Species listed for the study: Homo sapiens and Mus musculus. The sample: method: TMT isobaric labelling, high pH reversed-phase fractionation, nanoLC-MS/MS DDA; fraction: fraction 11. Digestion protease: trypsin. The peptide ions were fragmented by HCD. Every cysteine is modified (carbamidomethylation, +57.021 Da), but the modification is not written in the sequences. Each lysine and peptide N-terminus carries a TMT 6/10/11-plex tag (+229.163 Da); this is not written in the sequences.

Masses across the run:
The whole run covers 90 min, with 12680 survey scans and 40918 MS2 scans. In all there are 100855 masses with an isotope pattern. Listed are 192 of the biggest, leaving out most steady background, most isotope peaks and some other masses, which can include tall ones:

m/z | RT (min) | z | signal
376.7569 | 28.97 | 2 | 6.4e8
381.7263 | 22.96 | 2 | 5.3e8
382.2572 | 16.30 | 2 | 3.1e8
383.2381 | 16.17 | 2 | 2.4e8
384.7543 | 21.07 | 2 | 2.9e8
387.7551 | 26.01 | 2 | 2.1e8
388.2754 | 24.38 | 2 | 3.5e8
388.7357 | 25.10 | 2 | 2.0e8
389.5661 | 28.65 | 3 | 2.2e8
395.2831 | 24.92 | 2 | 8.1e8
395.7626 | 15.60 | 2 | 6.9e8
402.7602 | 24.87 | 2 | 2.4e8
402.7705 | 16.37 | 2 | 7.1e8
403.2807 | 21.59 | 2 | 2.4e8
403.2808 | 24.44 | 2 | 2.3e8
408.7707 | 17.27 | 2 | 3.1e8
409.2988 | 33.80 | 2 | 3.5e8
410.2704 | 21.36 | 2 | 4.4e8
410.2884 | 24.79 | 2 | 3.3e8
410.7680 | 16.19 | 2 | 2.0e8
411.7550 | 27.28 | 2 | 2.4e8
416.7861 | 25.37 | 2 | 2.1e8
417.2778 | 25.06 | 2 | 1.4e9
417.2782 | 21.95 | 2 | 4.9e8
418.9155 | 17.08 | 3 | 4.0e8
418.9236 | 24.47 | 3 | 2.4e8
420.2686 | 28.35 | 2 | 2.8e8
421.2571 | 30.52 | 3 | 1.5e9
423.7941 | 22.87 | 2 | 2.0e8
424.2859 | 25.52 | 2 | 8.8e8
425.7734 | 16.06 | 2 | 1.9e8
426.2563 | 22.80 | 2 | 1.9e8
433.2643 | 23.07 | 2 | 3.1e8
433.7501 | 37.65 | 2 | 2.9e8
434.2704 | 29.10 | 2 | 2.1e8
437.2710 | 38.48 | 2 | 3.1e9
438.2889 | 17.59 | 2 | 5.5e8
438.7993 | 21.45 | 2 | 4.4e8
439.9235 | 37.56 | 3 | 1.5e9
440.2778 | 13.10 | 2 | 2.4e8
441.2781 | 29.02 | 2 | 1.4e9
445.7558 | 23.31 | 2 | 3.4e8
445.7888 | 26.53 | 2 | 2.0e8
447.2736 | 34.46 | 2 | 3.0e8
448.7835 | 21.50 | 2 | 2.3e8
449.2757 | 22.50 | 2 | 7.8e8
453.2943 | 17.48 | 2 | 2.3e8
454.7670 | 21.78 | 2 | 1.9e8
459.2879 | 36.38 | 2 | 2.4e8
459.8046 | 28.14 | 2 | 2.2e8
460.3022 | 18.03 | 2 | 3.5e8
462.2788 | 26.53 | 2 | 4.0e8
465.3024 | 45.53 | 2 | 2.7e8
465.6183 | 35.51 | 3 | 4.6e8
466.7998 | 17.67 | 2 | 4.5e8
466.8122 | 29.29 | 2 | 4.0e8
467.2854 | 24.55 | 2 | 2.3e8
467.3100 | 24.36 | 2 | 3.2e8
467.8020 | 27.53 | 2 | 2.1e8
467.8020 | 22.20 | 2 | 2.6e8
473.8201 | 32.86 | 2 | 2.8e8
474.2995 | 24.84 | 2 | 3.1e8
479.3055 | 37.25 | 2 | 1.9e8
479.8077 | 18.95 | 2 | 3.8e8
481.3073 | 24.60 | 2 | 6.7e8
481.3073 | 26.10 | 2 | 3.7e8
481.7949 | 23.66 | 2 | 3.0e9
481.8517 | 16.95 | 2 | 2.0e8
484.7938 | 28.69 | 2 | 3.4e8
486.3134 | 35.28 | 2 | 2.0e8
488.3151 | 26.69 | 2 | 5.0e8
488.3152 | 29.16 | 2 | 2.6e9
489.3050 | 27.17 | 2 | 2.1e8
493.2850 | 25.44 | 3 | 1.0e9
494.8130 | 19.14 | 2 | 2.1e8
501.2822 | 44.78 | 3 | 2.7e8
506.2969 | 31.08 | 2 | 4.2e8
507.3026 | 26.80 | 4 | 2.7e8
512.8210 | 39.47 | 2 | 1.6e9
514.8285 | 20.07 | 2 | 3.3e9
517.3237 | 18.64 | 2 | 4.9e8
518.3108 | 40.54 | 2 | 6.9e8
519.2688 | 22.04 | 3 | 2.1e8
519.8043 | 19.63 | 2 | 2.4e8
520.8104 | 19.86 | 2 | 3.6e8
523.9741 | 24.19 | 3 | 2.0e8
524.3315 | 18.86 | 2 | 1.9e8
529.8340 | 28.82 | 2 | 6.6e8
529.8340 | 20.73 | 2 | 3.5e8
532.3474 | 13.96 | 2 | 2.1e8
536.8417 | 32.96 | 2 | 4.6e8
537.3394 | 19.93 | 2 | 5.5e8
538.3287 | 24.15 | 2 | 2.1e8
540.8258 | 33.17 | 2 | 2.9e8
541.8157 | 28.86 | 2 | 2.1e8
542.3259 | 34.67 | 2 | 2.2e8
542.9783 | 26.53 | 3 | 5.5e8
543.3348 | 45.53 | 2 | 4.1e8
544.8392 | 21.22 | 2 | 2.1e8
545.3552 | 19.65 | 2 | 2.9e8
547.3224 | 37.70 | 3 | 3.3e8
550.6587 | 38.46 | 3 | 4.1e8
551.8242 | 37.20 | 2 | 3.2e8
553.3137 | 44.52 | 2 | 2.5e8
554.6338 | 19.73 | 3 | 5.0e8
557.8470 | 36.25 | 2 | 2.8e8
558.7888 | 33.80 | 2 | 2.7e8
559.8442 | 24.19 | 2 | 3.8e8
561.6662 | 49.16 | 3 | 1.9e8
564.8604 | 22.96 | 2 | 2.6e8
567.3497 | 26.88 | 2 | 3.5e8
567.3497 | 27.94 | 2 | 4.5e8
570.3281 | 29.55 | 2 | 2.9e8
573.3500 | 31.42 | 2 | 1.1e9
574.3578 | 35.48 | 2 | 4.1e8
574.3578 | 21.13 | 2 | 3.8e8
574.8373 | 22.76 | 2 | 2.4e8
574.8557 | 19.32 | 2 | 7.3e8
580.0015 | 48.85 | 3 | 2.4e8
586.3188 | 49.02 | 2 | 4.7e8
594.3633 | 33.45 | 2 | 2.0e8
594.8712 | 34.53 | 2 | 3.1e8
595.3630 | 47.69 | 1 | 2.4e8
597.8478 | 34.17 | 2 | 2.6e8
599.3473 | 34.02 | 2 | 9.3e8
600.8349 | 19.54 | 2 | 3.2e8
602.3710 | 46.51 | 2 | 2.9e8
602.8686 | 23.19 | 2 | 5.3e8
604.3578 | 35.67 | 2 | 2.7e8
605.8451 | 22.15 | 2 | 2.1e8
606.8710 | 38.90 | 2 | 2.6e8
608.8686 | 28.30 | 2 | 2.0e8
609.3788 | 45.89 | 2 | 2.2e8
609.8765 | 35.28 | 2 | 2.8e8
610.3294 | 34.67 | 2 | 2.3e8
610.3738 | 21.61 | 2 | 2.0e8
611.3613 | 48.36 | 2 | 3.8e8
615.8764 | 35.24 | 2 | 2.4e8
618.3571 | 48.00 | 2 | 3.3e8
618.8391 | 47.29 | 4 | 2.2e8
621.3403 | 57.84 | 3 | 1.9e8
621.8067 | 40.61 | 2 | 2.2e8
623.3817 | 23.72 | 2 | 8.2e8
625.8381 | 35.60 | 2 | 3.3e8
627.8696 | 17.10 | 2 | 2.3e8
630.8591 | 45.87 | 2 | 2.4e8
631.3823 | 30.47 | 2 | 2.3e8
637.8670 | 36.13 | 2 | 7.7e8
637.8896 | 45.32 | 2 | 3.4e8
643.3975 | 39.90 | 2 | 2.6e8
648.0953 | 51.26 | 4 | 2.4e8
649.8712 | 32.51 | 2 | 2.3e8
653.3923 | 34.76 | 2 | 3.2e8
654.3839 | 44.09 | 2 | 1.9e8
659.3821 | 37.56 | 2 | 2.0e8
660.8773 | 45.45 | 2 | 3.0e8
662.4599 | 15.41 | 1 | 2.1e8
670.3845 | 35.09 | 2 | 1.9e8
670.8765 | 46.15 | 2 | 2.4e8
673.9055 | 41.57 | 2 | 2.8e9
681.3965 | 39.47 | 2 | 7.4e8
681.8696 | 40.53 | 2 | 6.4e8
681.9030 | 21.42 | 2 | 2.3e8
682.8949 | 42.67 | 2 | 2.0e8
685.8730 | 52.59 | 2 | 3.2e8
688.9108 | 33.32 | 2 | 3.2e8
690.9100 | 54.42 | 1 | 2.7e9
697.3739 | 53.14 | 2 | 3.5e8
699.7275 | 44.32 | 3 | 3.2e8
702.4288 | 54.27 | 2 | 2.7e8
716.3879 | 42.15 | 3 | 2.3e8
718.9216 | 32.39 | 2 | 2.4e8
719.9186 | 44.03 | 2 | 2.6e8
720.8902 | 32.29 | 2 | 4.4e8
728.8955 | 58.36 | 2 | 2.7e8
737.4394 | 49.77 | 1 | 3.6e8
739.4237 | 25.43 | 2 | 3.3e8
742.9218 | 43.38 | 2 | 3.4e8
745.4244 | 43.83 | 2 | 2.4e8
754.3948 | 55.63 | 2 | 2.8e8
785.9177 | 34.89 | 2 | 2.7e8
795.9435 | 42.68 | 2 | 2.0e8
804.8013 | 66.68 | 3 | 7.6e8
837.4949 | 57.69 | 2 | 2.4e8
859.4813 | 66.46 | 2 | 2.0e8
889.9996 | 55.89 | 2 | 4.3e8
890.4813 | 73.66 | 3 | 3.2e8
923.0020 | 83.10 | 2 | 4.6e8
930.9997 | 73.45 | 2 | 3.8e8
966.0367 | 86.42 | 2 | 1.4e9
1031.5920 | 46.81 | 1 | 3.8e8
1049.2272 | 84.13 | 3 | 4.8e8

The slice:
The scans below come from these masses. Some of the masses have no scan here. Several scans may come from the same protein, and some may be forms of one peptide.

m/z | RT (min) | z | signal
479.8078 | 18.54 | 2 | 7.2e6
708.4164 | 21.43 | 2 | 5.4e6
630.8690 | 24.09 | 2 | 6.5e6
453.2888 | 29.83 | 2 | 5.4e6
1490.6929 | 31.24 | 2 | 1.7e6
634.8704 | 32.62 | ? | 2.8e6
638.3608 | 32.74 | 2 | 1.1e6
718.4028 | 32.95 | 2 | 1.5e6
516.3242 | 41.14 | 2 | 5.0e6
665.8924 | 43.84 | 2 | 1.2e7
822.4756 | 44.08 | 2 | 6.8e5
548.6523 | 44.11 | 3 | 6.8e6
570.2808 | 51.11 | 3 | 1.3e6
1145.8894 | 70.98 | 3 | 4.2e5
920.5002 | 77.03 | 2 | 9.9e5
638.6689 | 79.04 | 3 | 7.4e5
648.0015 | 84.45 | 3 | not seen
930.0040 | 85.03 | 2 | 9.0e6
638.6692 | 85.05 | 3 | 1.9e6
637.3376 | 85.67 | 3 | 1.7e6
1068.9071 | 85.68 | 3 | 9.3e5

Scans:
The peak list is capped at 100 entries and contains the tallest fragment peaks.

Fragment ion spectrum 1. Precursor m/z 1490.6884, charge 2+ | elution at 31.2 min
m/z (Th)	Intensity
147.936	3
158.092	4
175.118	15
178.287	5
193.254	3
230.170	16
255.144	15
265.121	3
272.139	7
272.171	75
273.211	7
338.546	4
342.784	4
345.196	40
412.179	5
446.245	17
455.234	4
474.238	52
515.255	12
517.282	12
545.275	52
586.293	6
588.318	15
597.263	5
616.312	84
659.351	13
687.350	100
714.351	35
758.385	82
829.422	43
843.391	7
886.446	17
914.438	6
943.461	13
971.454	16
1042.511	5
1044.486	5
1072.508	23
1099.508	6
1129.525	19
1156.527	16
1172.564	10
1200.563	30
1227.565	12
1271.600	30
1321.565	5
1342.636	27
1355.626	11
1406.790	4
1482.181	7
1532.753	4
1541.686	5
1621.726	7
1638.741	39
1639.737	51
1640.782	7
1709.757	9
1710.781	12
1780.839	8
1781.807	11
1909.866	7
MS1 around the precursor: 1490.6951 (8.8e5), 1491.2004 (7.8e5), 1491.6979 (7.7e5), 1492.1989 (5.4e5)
Matched peaks: 175.118 (y1), 272.171 (y2), 515.255 (y5), 586.293 (y6), 714.351 (y8), 843.391 (y9), 914.438 (y10), 971.454 (y11), 1099.508 (y13), 1156.527 (y14), 1227.565 (y15), 1355.626 (y16), 1541.686 (y18), 1638.741 (y19), 345.196 (b1), 474.238 (b2), 545.275 (b3), 616.312 (b4), 687.350 (b5), 758.385 (b6), 829.422 (b7), 886.446 (b8), 943.461 (b9), 1072.508 (b10), 1129.525 (b11), 1200.563 (b12), 1271.600 (b13), 1342.636 (b14), 158.092 (y1-NH3), 255.144 (y2-NH3), 1621.726 (y19-NH3), 446.245 (a2), 517.282 (a3), 588.318 (a4), 659.351 (a5), 1172.564 (a12), 1482.181 (prec-NH3 2+), 412.179 (internal PGEQ), 230.170 (whole tag), 1639.737 (y19 M+1)
Rank 1: DEAAAAAGGEGAAAPGEQAGGAGAEGAAGGEPR
Assignment confidence: confident

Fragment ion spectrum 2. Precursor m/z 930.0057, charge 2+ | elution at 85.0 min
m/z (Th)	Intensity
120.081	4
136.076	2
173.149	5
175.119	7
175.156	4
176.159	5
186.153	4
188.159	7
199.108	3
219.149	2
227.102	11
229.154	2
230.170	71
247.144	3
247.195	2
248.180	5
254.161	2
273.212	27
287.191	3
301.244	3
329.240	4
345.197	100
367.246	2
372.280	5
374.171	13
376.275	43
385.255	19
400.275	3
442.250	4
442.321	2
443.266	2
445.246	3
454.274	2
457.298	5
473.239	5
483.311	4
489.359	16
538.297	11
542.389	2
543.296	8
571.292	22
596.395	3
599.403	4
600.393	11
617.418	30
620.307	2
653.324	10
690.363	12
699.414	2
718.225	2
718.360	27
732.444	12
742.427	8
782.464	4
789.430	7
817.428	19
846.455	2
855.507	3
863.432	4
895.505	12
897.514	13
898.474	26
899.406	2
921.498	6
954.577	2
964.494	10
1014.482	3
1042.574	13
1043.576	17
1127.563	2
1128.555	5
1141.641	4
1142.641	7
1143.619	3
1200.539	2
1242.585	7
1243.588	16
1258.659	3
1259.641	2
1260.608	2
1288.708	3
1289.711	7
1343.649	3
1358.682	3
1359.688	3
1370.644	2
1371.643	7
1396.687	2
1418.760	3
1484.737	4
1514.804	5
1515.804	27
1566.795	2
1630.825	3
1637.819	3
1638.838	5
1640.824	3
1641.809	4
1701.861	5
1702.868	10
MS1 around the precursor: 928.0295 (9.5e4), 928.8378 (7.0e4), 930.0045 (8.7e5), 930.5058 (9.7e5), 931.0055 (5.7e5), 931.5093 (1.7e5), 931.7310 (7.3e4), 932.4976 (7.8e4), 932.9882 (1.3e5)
Matched peaks: 376.275 (y1), 489.359 (y2), 617.418 (y3), 732.444 (y4), 895.505 (y5), 1042.574 (y6), 1141.641 (y7), 1288.708 (y8), 1514.804 (y10), 345.197 (b1), 442.250 (b2), 571.292 (b3), 718.360 (b4), 817.428 (b5), 964.494 (b6), 1127.563 (b7), 1242.585 (b8), 1370.644 (b9), 599.403 (y3-H2O), 600.393 (y3-NH3), 543.296 (a3), 690.363 (a4), 789.430 (a5), 199.108 (internal PE-CO), 219.149 (internal FV-CO), 227.102 (internal PE), 247.144 (internal FV), 374.171 (internal PEF), 473.239 (internal PEFV), 620.307 (internal PEFVF), 120.081 (imm. F), 136.076 (imm. Y), 230.170 (whole tag), 1043.576 (y6 M+1)
Rank 1: DPEFVFYDQLK
Assignment confidence: confident

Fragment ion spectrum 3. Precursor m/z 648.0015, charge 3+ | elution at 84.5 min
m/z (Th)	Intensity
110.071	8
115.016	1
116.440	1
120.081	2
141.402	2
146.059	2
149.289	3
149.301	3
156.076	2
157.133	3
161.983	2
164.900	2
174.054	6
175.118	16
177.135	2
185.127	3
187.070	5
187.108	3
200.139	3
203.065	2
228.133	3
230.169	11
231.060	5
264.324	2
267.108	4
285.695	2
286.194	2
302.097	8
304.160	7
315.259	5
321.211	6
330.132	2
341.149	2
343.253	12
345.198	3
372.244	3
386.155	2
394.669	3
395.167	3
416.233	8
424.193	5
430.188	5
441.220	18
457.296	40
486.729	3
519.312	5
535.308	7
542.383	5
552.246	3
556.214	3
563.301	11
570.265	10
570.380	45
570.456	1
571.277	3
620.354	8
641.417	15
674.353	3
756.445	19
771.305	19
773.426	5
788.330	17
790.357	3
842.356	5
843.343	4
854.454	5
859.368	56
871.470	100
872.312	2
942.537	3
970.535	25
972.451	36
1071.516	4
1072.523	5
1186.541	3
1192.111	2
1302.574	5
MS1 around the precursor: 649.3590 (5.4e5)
Matched peaks: 175.118 (y1), 304.160 (y2), 441.220 (y3), 570.265 (y4), 788.330 (y5), 394.669 (y5 2+), 859.368 (y6), 430.188 (y6 2+), 972.451 (y7), 486.729 (y7 2+), 1071.516 (y8), 1186.541 (y9), 343.253 (b1), 457.296 (b2), 570.380 (b3), 641.417 (b4), 756.445 (b5), 871.470 (b6), 970.535 (b7), 424.193 (y3-NH3), 552.246 (y4-H2O), 771.305 (y5-NH3), 386.155 (y5-NH3 2+), 315.259 (a1), 542.383 (a3), 942.537 (a7), 157.133 (internal LA-CO), 185.127 (internal LA), 187.070 (internal AD), 200.139 (internal NL-CO), 203.065 (internal DD-CO), 228.133 (internal NL), 231.060 (internal DD), 267.108 (internal EH), 302.097 (internal ADD), 556.214 (internal AW[+31.9898]EH), 110.071 (imm. H), 230.169 (whole tag)
Rank 1: INLADDVLAW[+31.9898]EHER
Assignment confidence: fairly confident

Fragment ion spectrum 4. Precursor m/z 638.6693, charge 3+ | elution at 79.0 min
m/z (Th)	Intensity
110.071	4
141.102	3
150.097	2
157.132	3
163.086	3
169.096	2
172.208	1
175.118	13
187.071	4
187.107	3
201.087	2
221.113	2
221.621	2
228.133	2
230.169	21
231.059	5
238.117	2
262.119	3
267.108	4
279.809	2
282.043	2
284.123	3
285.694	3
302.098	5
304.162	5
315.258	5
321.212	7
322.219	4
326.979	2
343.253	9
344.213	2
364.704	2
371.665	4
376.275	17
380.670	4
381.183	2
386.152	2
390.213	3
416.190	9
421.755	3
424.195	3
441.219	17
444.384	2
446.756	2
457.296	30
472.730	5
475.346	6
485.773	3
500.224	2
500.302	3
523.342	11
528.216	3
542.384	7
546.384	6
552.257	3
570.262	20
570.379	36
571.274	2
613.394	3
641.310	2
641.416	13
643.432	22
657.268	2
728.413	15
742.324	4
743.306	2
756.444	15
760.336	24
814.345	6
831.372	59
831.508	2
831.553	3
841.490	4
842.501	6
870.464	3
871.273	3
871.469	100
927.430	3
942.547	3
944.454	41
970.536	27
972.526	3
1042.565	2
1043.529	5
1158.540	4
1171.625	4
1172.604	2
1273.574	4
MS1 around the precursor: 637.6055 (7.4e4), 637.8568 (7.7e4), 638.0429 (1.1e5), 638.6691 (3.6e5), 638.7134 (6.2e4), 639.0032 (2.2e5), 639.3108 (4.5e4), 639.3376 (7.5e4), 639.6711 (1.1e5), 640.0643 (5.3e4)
Relative to scan 3, this peptide measures about 28.00 Da lighter. Recurring here: that scan's b4, b5, b6, b7, y1, y2, y3 and y4. Shifted by that mass, divided by the ion's charge: scan 3's y5 to 760.336, y5 2+ to 380.670, y6 to 831.372, y6 2+ to 416.190, y7 to 944.454.
Matched peaks: 175.118 (y1), 304.162 (y2), 441.219 (y3), 221.113 (y3 2+), 570.262 (y4), 760.336 (y5), 380.670 (y5 2+), 831.372 (y6), 416.190 (y6 2+), 944.454 (y7), 472.730 (y7 2+), 1043.529 (y8), 1158.540 (y9), 1273.574 (y10), 343.253 (b1), 457.296 (b2), 570.379 (b3), 641.416 (b4), 756.444 (b5), 871.469 (b6), 970.536 (b7), 424.195 (y3-NH3), 552.257 (y4-H2O), 742.324 (y5-H2O), 743.306 (y5-NH3), 371.665 (y5-H2O 2+), 814.345 (y6-NH3), 927.430 (y7-NH3), 315.258 (a1), 542.384 (a3), 942.547 (a7), 187.071 (internal AD), 228.133 (internal NL), 231.059 (internal DD), 262.119 (internal AW[+3.9949]), 267.108 (internal EH), 302.098 (internal ADD), 528.216 (internal AW[+3.9949]EH), 110.071 (imm. H), 230.169 (whole tag)
Rank 1: INLADDVLAW[+3.9949]EHER
Assignment confidence: fairly confident

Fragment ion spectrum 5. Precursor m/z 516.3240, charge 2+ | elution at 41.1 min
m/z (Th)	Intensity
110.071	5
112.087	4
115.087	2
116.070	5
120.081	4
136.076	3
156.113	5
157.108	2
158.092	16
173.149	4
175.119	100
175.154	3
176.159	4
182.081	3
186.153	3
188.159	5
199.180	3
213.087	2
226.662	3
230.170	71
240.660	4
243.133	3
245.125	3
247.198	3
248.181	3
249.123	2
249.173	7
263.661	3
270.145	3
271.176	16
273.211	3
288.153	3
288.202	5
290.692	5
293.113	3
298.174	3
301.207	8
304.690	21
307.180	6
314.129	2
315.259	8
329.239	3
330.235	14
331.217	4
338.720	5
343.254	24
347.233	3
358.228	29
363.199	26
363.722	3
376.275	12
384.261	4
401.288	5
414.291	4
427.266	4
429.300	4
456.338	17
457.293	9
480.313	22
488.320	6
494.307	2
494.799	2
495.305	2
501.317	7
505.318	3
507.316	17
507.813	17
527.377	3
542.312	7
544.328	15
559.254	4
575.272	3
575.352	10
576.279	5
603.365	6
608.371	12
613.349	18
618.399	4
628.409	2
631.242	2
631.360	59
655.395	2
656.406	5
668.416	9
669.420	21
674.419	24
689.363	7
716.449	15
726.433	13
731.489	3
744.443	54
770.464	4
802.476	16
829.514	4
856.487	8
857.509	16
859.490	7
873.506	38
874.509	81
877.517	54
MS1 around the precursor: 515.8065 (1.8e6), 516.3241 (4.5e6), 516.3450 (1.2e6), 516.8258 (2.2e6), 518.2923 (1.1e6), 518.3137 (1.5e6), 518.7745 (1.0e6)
Matched peaks: 175.119 (y1), 288.202 (y2), 401.288 (y3), 488.320 (y4), 575.352 (y5), 674.419 (y6), 358.228 (b1), 457.293 (b2), 544.328 (b3), 631.360 (b4), 744.443 (b5), 157.108 (y1-H2O), 158.092 (y1-NH3), 271.176 (y2-NH3), 384.261 (y3-NH3), 656.406 (y6-H2O), 613.349 (b4-H2O), 726.433 (b5-H2O), 330.235 (a1), 429.300 (a2), 603.365 (a4), 716.449 (a5), 507.316 (prec-H2O 2+), 507.813 (prec-NH3 2+), 270.145 (internal SSL-H2O), 288.153 (internal SSL), 112.087 (imm. R-NH3), 230.170 (whole tag)
Rank 1: QVSSLIR
Assignment confidence: tentative
Other possibilities: QVSSLLR, tentative
I/L variants: identical fragment masses.

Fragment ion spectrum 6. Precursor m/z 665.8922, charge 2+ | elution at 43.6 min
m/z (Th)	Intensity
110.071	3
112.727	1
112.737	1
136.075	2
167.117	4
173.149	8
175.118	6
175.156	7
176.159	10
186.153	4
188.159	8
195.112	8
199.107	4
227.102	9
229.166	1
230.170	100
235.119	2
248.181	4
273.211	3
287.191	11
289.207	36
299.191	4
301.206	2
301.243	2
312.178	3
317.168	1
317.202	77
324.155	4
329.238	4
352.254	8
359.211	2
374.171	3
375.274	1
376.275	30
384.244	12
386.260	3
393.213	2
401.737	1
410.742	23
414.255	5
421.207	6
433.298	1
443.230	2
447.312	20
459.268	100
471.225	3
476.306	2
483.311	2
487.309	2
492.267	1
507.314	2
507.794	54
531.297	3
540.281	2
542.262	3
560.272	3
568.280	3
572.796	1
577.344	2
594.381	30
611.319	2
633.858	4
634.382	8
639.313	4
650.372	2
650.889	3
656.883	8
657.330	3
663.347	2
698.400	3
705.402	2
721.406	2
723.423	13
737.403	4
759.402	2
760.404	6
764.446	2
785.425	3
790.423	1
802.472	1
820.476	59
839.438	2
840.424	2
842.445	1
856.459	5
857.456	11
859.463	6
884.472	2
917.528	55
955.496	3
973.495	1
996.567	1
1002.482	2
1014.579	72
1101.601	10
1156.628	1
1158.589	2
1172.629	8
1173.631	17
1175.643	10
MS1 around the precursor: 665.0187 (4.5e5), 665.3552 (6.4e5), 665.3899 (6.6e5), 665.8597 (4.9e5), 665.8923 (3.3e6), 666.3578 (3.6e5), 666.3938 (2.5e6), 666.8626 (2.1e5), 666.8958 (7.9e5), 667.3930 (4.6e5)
Matched peaks: 376.275 (y1), 447.312 (y2), 594.381 (y3), 723.423 (y4), 820.476 (y5), 410.742 (y5 2+), 917.528 (y6), 459.268 (y6 2+), 1014.579 (y7), 507.794 (y7 2+), 317.202 (b1), 414.255 (b2), 737.403 (b5), 884.472 (b6), 802.472 (y5-H2O), 401.737 (y5-H2O 2+), 996.567 (y7-H2O), 289.207 (a1), 386.260 (a2), 483.311 (a3), 656.883 (prec-H2O 2+), 167.117 (internal PP-CO), 195.112 (internal PP), 199.107 (internal PE-CO), 227.102 (internal PE), 324.155 (internal PPE), 374.171 (internal PEF), 421.207 (internal PPPE), 471.225 (internal PPEF), 542.262 (internal PPEFA), 568.280 (internal PPPEF), 639.313 (internal PPPEFA), 230.170 (whole tag)
Rank 1: SPPPEFAK
Assignment confidence: confident

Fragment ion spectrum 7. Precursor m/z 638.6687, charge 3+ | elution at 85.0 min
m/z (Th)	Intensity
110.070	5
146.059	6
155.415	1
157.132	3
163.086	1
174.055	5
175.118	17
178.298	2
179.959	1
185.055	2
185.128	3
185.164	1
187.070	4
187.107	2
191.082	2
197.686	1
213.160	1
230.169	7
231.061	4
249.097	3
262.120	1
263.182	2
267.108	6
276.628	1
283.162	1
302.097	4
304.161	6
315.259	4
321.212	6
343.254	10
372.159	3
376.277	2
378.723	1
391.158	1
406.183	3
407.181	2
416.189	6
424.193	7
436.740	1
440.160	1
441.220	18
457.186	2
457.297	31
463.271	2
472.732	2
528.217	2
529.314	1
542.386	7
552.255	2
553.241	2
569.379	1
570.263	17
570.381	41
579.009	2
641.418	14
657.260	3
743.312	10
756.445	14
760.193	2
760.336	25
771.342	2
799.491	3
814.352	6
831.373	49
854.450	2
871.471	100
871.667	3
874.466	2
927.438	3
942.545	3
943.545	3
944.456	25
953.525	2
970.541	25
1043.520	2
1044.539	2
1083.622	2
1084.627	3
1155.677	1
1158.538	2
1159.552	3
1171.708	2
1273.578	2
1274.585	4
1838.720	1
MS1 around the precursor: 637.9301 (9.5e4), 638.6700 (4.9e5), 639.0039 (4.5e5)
Same precursor as scan 4, but 6 min later. Shared peaks include that scan's y4, y5, y6, y6 2+, y7, y7 2+, y8 and y10.
Matched peaks: 175.118 (y1), 304.161 (y2), 441.220 (y3), 570.263 (y4), 760.336 (y5), 831.373 (y6), 416.189 (y6 2+), 944.456 (y7), 472.732 (y7 2+), 1043.520 (y8), 1273.578 (y10), 343.254 (b1), 457.297 (b2), 570.381 (b3), 641.418 (b4), 756.445 (b5), 871.471 (b6), 970.541 (b7), 1083.622 (b8), 424.193 (y3-NH3), 552.255 (y4-H2O), 553.241 (y4-NH3), 276.628 (y4-H2O 2+), 743.312 (y5-NH3), 372.159 (y5-NH3 2+), 814.352 (y6-NH3), 407.181 (y6-H2O 2+), 927.438 (y7-NH3), 854.450 (b6-NH3), 315.259 (a1), 542.386 (a3), 942.545 (a7), 157.132 (internal LA-CO), 185.128 (internal LA), 185.164 (internal VL-CO), 187.070 (internal AD), 213.160 (internal VL), 231.061 (internal DD), 249.097 (internal EH-H2O), 262.120 (internal AW[+3.9949]), 267.108 (internal EH), 302.097 (internal ADD), 391.158 (internal AW[+3.9949]E), 528.217 (internal AW[+3.9949]EH), 110.070 (imm. H), 230.169 (whole tag)
Rank 1: INLADDVLAW[+3.9949]EHER
Assignment confidence: fairly confident

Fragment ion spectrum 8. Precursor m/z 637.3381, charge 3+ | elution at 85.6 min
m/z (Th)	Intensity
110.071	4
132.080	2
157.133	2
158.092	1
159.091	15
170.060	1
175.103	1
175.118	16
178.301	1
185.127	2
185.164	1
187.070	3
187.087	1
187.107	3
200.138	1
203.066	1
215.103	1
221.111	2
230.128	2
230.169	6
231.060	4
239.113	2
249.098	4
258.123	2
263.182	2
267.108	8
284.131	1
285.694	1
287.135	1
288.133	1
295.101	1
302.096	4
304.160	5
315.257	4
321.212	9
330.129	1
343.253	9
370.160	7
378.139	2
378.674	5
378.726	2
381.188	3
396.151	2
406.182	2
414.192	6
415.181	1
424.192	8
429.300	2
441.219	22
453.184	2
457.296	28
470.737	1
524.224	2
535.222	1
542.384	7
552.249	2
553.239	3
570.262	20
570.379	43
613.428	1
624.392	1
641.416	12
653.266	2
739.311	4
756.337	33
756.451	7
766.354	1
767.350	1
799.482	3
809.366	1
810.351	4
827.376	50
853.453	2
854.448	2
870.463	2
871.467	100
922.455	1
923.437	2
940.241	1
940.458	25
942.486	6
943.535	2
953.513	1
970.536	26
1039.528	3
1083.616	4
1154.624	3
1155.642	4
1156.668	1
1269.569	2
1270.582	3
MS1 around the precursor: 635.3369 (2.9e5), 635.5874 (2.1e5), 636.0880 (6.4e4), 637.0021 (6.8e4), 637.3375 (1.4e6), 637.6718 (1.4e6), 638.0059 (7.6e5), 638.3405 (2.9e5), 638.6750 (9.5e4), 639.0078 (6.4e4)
Compared with scan 7, this peptide measures about 3.99 Da lighter. Shared peaks include that scan's b4, b6, b7, b8, y1, y2, y3 and y4. Moved by the same mass, divided by the ion's charge: scan 7's y5 to 756.337, y6 to 827.376, y6 2+ to 414.192, y7 to 940.458, y7 2+ to 470.737.
Matched peaks: 175.118 (y1), 304.160 (y2), 441.219 (y3), 221.111 (y3 2+), 570.262 (y4), 756.337 (y5), 378.674 (y5 2+), 827.376 (y6), 414.192 (y6 2+), 940.458 (y7), 470.737 (y7 2+), 1039.528 (y8), 343.253 (b1), 457.296 (b2), 570.379 (b3), 641.416 (b4), 871.467 (b6), 970.536 (b7), 1083.616 (b8), 158.092 (y1-NH3), 287.135 (y2-NH3), 424.192 (y3-NH3), 552.249 (y4-H2O), 553.239 (y4-NH3), 739.311 (y5-NH3), 370.160 (y5-NH3 2+), 809.366 (y6-H2O), 810.351 (y6-NH3), 922.455 (y7-H2O), 923.437 (y7-NH3), 624.392 (b4-NH3), 853.453 (b6-H2O), 854.448 (b6-NH3), 953.513 (b7-NH3), 315.257 (a1), 429.300 (a2), 542.384 (a3), 157.133 (internal LA-CO), 185.127 (internal LA), 187.070 (internal AD), 187.107 (internal DV-CO), 203.066 (internal DD-CO), 215.103 (internal DV), 230.128 (internal AW-CO), 231.060 (internal DD), 239.113 (internal EH-CO), 249.098 (internal EH-H2O), 258.123 (internal AW), 267.108 (internal EH), 302.096 (internal ADD), 330.129 (internal DDV), 378.139 (internal EHE-H2O), 396.151 (internal EHE), 415.181 (internal LADD), 453.184 (internal WEH), 524.224 (internal AWEH), 110.071 (imm. H), 159.091 (imm. W), 230.169 (whole tag)
Rank 1: INLADDVLAWEHER
Assignment confidence: confident

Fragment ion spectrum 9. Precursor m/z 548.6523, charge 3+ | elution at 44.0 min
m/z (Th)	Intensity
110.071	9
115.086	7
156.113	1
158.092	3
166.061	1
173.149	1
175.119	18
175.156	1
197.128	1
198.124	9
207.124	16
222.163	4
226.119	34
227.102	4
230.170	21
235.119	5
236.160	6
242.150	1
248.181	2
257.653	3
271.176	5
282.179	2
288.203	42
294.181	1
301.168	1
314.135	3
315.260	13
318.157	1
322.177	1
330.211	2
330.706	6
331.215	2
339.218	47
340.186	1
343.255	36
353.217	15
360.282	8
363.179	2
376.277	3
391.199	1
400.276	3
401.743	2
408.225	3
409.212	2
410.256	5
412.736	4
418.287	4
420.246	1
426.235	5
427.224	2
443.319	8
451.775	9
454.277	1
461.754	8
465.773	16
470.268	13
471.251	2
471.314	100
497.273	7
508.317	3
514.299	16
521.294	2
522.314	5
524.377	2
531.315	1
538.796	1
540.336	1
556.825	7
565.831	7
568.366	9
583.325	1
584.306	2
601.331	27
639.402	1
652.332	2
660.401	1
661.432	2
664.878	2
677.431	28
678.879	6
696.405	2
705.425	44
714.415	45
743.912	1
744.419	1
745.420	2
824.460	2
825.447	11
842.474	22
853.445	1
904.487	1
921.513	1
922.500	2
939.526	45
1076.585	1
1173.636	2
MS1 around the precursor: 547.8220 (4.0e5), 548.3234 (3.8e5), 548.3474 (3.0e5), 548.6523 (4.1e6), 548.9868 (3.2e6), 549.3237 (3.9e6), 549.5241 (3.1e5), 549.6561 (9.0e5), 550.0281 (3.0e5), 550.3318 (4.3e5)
Matched peaks: 175.119 (y1), 288.203 (y2), 514.299 (y4), 257.653 (y4 2+), 601.331 (y5), 301.168 (y5 2+), 714.415 (y6), 842.474 (y7), 939.526 (y8), 470.268 (y8 2+), 1076.585 (y9), 538.796 (y9 2+), 1173.636 (y10), 343.255 (b1), 471.314 (b2), 568.366 (b3), 705.425 (b4), 353.217 (b4 2+), 401.743 (b5 2+), 465.773 (b6 2+), 522.314 (b7 2+), 565.831 (b8 2+), 678.879 (b10 2+), 158.092 (y1-NH3), 271.176 (y2-NH3), 497.273 (y4-NH3), 583.325 (y5-H2O), 584.306 (y5-NH3), 696.405 (y6-H2O), 824.460 (y7-H2O), 825.447 (y7-NH3), 412.736 (y7-H2O 2+), 921.513 (y8-H2O), 922.500 (y8-NH3), 461.754 (y8-NH3 2+), 556.825 (b8-H2O 2+), 315.260 (a1), 443.319 (a2), 677.431 (a4), 198.124 (internal QP-CO), 207.124 (internal PH-CO), 226.119 (internal QP), 227.102 (internal PE), 235.119 (internal PH), 242.150 (internal QL), 314.135 (internal SPE), 322.177 (internal PEI-H2O), 340.186 (internal PEI), 363.179 (internal QPH), 426.235 (internal PQLS), 652.332 (internal PQLSPE), 110.071 (imm. H), 230.170 (whole tag)
Rank 1: LQPHPQLSPEIR
Assignment confidence: confident

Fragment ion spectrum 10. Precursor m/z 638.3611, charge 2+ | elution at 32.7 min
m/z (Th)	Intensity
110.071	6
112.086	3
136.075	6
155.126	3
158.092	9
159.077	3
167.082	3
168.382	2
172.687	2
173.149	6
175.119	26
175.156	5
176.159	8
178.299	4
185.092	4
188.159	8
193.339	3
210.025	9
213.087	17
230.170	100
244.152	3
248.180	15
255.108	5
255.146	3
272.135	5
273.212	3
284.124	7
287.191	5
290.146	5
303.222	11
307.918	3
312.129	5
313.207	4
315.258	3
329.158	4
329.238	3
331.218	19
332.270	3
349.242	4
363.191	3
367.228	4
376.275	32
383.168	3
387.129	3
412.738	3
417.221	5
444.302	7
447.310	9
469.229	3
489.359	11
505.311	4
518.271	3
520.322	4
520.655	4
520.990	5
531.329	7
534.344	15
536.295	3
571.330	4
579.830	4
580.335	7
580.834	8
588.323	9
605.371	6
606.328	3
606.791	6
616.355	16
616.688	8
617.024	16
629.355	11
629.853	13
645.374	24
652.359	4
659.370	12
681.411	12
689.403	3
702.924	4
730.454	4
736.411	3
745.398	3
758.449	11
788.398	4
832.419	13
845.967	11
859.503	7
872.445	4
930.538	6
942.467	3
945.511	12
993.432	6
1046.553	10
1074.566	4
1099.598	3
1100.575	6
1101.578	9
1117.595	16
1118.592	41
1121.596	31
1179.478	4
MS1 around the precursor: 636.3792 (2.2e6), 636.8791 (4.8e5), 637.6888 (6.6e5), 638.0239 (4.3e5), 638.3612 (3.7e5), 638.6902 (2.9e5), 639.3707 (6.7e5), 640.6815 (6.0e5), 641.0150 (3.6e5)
Matched peaks: 175.119 (y1), 417.221 (y4), 518.271 (y5), 745.398 (y7), 832.419 (y8), 945.511 (y9), 331.218 (b1), 444.302 (b2), 531.329 (b3), 645.374 (b4), 758.449 (b5), 859.503 (b6), 930.538 (b7), 158.092 (y1-NH3), 272.135 (y2-NH3), 329.158 (y3-NH3), 303.222 (a1), 629.355 (prec-H2O 2+), 629.853 (prec-NH3 2+), 112.086 (imm. R-NH3), 230.170 (whole tag)
Rank 1: TISNITAGNR
Assignment confidence: fairly confident

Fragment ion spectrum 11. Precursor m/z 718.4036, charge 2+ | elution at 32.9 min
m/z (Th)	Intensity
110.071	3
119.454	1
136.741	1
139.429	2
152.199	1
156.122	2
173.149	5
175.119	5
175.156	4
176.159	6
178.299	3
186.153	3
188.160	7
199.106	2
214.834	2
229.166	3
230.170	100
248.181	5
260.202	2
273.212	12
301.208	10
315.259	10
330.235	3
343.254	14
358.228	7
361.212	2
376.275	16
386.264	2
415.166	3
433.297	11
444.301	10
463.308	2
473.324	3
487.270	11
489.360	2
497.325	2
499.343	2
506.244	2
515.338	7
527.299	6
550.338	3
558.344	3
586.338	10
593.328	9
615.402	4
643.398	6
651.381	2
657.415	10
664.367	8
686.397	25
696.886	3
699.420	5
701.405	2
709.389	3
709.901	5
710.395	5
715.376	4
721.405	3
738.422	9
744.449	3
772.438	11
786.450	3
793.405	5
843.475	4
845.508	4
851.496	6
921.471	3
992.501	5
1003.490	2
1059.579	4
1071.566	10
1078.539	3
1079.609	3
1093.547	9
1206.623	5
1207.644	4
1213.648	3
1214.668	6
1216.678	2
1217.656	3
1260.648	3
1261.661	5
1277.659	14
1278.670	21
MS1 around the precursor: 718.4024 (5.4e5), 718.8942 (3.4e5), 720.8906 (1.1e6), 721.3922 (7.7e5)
Matched peaks: 376.275 (y1), 433.297 (y2), 593.328 (y3), 664.367 (y4), 793.405 (y5), 921.471 (y6), 992.501 (y7), 1093.547 (y8), 343.254 (b1), 444.301 (b2), 515.338 (b3), 643.398 (b4), 772.438 (b5), 843.475 (b6), 497.325 (b3-H2O), 315.259 (a1), 615.402 (a4), 744.449 (a5), 709.389 (prec-H2O 2+), 230.170 (whole tag)
Rank 1: LTAQEACGK
Assignment confidence: confident

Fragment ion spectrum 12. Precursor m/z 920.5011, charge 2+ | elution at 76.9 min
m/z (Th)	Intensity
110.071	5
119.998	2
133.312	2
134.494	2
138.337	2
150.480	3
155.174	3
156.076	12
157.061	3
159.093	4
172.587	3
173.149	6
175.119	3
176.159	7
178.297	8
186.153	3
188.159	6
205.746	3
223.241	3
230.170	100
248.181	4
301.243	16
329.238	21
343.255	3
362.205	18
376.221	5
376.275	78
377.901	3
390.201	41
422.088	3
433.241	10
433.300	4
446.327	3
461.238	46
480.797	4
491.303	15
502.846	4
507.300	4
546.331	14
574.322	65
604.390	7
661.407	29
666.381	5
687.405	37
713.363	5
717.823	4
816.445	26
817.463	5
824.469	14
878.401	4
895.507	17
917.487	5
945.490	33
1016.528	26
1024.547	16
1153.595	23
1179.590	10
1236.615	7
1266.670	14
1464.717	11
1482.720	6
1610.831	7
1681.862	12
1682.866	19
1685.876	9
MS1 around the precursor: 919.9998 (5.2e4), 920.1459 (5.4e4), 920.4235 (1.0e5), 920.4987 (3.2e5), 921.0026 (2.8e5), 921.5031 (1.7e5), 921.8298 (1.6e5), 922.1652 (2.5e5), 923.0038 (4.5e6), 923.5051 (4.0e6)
Matched peaks: 376.275 (y1), 491.303 (y2), 604.390 (y3), 661.407 (y4), 824.469 (y5), 895.507 (y6), 1024.547 (y7), 1153.595 (y8), 1266.670 (y9), 390.201 (b1), 461.238 (b2), 574.322 (b3), 687.405 (b4), 816.445 (b5), 945.490 (b6), 1016.528 (b7), 1179.590 (b8), 1236.615 (b9), 1464.717 (b11), 362.205 (a1), 433.241 (a2), 546.331 (a3), 230.170 (whole tag)
Rank 1: CALIEEAYGLDK
Assignment confidence: confident

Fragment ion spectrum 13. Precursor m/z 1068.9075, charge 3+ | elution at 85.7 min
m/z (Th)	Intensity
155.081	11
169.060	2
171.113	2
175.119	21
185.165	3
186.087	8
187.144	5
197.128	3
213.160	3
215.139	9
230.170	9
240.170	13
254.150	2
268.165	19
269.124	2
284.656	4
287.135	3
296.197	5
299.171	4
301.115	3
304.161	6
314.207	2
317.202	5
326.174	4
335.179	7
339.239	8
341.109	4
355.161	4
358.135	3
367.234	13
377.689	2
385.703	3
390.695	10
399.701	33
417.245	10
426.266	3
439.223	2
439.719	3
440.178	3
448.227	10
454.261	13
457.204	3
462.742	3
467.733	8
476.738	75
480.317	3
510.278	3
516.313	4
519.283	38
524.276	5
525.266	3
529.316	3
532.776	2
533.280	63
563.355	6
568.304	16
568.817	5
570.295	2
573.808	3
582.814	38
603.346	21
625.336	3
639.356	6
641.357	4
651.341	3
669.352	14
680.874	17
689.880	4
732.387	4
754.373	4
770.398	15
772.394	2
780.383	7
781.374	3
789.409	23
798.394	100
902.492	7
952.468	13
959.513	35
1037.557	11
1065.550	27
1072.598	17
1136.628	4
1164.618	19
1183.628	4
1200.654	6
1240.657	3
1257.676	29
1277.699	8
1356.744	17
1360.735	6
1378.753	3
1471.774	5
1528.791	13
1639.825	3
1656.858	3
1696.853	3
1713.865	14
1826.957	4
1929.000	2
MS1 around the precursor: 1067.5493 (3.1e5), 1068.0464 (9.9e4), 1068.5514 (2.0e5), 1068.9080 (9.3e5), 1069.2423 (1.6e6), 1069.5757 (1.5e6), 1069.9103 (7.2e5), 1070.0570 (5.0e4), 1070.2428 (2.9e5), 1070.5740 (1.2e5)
Matched peaks: 175.119 (y1), 304.161 (y2), 417.245 (y3), 516.313 (y4), 603.346 (y5), 732.387 (y6), 789.409 (y7), 902.492 (y8), 959.513 (y9), 1072.598 (y10), 1200.654 (y11), 1257.676 (y12), 1356.744 (y13), 1471.774 (y14), 1528.791 (y15), 1656.858 (y16), 1713.865 (y17), 1826.957 (y18), 317.202 (b1), 454.261 (b2), 568.304 (b3), 284.656 (b3 2+), 669.352 (b4), 335.179 (b4 2+), 798.394 (b5), 399.701 (b5 2+), 448.227 (b6 2+), 952.468 (b7), 476.738 (b7 2+), 1065.550 (b8), 533.280 (b8 2+), 1164.618 (b9), 582.814 (b9 2+), 1277.699 (b10), 639.356 (b10 2+), 1378.753 (b11), 689.880 (b11 2+), 287.135 (y2-NH3), 1183.628 (y11-NH3), 1240.657 (y12-NH3), 1639.825 (y16-NH3), 1696.853 (y17-NH3), 651.341 (b4-H2O), 326.174 (b4-H2O 2+), 780.383 (b5-H2O), 781.374 (b5-NH3), 390.695 (b5-H2O 2+), 439.223 (b6-H2O 2+), 467.733 (b7-H2O 2+), 524.276 (b8-H2O 2+), 573.808 (b9-H2O 2+), 1360.735 (b11-H2O), 680.874 (b11-H2O 2+), 426.266 (a2), 641.357 (a4), 770.398 (a5), 1037.557 (a8), 1136.628 (a9), 155.081 (internal PG), 171.113 (internal GL), 185.165 (internal LV-CO), 186.087 (internal GQ), 187.144 (internal LT-CO), 197.128 (internal LT-H2O), 213.160 (internal LV), 215.139 (internal LT), 268.165 (internal PGL), 296.197 (internal VLT-H2O), 299.171 (internal LGQ), 301.115 (internal QGD), 314.207 (internal VLT), 358.135 (internal GQGD), 367.234 (internal PGLV), 480.317 (internal PGLVL), 230.170 (whole tag)
Rank 1: SHNTEPGLVLTLGQGDVGQLGLGESVLER
Assignment confidence: confident

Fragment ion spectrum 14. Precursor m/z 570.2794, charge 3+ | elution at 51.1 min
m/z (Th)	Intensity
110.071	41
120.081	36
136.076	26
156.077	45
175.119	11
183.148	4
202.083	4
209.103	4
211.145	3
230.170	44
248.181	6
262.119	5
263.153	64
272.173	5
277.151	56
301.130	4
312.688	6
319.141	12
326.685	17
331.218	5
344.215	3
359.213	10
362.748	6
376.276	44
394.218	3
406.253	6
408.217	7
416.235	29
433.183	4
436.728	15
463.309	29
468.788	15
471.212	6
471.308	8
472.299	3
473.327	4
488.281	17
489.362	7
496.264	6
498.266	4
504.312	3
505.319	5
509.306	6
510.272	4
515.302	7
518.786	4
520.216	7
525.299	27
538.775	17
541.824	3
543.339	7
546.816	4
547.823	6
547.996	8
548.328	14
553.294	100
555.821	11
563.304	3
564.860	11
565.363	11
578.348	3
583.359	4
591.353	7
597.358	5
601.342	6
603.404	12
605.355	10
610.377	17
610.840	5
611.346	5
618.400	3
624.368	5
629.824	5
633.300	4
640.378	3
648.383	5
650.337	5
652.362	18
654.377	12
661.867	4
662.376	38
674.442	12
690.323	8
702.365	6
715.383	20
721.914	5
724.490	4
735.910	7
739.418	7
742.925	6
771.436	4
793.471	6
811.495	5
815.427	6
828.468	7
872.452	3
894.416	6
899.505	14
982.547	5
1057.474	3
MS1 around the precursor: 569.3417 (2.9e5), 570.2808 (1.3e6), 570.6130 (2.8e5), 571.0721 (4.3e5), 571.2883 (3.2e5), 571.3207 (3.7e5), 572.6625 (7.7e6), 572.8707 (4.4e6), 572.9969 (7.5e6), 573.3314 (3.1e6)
Matched peaks: 156.077 (y1), 319.141 (y2), 433.183 (y3), 520.216 (y4), 633.300 (y5), 690.323 (y6), 894.416 (y8), 1057.474 (y9), 359.213 (b1), 416.235 (b2), 553.294 (b3), 277.151 (b3 2+), 652.362 (b4), 326.685 (b4 2+), 815.427 (b5), 408.217 (b5 2+), 872.452 (b6), 436.728 (b6 2+), 538.775 (b8 2+), 301.130 (y2-H2O), 629.824 (b10-H2O 2+), 331.218 (a1), 525.299 (a3), 624.368 (a4), 202.083 (internal SN), 262.119 (internal GFG), 110.071 (imm. H), 120.081 (imm. F), 136.076 (imm. Y), 230.170 (whole tag)
Rank 1: EGHVYGFGLSNYH
Assignment confidence: confident

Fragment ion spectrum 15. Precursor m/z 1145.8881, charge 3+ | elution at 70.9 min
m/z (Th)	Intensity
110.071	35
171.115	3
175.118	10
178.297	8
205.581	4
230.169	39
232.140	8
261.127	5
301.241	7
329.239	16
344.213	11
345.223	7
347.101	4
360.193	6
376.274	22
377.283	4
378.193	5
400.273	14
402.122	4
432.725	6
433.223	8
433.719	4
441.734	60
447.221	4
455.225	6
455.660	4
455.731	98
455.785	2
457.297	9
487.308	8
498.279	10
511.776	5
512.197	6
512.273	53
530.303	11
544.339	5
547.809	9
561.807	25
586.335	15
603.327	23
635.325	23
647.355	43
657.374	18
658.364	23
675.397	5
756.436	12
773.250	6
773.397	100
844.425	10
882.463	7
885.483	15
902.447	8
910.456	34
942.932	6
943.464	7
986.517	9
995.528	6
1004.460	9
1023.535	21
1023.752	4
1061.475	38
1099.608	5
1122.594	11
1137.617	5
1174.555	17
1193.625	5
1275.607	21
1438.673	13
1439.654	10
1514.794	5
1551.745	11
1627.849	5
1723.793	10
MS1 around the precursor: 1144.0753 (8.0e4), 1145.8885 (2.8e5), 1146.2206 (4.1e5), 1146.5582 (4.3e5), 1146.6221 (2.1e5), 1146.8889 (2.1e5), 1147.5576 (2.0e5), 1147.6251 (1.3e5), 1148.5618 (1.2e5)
Matched peaks: 175.118 (y1), 232.140 (y2), 345.223 (y3), 530.303 (y5), 844.425 (y8), 1004.460 (y9), 1061.475 (y10), 1174.555 (y11), 1275.607 (y12), 1438.673 (y13), 1551.745 (y14), 1723.793 (y16), 329.239 (b1), 400.273 (b2), 487.308 (b3), 658.364 (b5), 773.397 (b6), 910.456 (b7), 455.731 (b7 2+), 1023.535 (b8), 512.273 (b8 2+), 1122.594 (b9), 561.807 (b9 2+), 635.325 (b10 2+), 447.221 (b7-NH3 2+), 301.241 (a1), 882.463 (a7), 261.127 (internal M[+15.9949]L), 347.101 (internal CGE), 360.193 (internal LVM[+15.9949]), 402.122 (internal NDGD), 110.071 (imm. H), 230.169 (whole tag)
Rank 1: VASGNDHLVM[+15.9949]LTNDGDLYTLGCGEQGQLGR
Assignment confidence: confident

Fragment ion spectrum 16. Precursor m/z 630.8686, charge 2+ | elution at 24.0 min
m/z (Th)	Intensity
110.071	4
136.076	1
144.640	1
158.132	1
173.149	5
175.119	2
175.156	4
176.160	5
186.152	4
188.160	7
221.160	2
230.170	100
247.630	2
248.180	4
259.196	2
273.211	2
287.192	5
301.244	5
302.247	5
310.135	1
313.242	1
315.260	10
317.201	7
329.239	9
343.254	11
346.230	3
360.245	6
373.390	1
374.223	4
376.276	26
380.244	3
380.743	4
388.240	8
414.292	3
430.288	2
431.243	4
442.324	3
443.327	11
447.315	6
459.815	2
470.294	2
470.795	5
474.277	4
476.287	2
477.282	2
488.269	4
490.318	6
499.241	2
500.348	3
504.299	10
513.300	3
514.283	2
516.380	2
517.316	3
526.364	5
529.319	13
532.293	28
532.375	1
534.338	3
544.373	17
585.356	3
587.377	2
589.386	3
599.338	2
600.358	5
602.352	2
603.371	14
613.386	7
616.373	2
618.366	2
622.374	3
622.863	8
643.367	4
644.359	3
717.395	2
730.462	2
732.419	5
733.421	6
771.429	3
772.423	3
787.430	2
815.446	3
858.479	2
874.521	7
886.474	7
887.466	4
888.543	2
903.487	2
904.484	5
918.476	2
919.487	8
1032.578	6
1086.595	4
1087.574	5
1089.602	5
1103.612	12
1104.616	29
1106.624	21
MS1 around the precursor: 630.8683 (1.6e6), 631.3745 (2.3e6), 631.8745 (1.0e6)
Matched peaks: 376.276 (y1), 490.318 (y2), 732.419 (y4), 918.476 (y6), 343.254 (b1), 414.292 (b2), 529.319 (b3), 643.367 (b4), 315.260 (a1), 230.170 (whole tag)
Rank 1: LADNQNK
Assignment confidence: fairly confident
Likely interfering peptide: GSGTVPSAK (2+), giving 374.223 (b2), 431.243 (b3), 447.315 (y2), 532.293 (b4), 730.462 (y5), 815.446 (b7)

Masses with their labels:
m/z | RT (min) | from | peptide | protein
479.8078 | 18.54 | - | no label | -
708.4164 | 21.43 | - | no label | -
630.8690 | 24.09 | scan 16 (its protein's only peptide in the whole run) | LADNQNK | Cdh1 (rests on one peptide)
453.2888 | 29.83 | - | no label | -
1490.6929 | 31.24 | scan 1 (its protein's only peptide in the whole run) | DEAAAAAGGEGAAAPGEQAGGAGAEGAAGGEPR | Marcks (rests on one peptide)
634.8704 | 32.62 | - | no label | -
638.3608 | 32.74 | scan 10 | TISNITAGNR | Kpna1 (or a close relative)
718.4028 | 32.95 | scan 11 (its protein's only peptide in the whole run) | LTAQEACGK | Cdyl (rests on one peptide)
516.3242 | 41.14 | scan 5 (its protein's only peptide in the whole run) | QVSSLIR (I or L uncertain) | Lpcat3 (or a close relative) (rests on one peptide)
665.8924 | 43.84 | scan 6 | SPPPEFAK | Kpna1
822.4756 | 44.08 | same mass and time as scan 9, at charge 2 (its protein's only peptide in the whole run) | LQPHPQLSPEIR | Bysl (rests on one peptide)
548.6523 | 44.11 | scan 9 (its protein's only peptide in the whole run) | LQPHPQLSPEIR | Bysl (rests on one peptide)
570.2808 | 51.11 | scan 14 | EGHVYGFGLSNYH | Rcc1
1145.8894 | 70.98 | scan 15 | VASGNDHLVM[+15.9949]LTNDGDLYTLGCGEQGQLGR | Rcc1
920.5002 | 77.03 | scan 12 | CALIEEAYGLDK | Kpna1 (or a close relative)
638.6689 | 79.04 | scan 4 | INLADDVLAW[+3.9949]EHER | Ncln
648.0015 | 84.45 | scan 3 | INLADDVLAW[+31.9898]EHER | Ncln
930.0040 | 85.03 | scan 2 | DPEFVFYDQLK | Ncln
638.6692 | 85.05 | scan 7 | INLADDVLAW[+3.9949]EHER | Ncln
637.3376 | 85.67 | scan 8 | INLADDVLAWEHER | Ncln
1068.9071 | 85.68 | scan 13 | SHNTEPGLVLTLGQGDVGQLGLGESVLER | Rcc1

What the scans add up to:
- Scans 2, 3, 4, 7 and 8: 2 peptides of BOS complex subunit NCLN (Ncln, Q8VCM8). These scans cover residues 361-374 and 501-511 of its 563 residues.
- Scans 6, 10 and 12: 3 peptides of Importin subunit alpha-5 (Kpna1, Q60960). These scans cover residues 244-251, 361-370 and 469-480 of its 538 residues. 2 of the peptides could also come from a close relative.
- Scans 13, 14 and 15: 3 peptides of Regulator of chromosome condensation (Rcc1, Q8VE37). These scans cover residues 29-57, 177-206 and 258-270 of its 421 residues.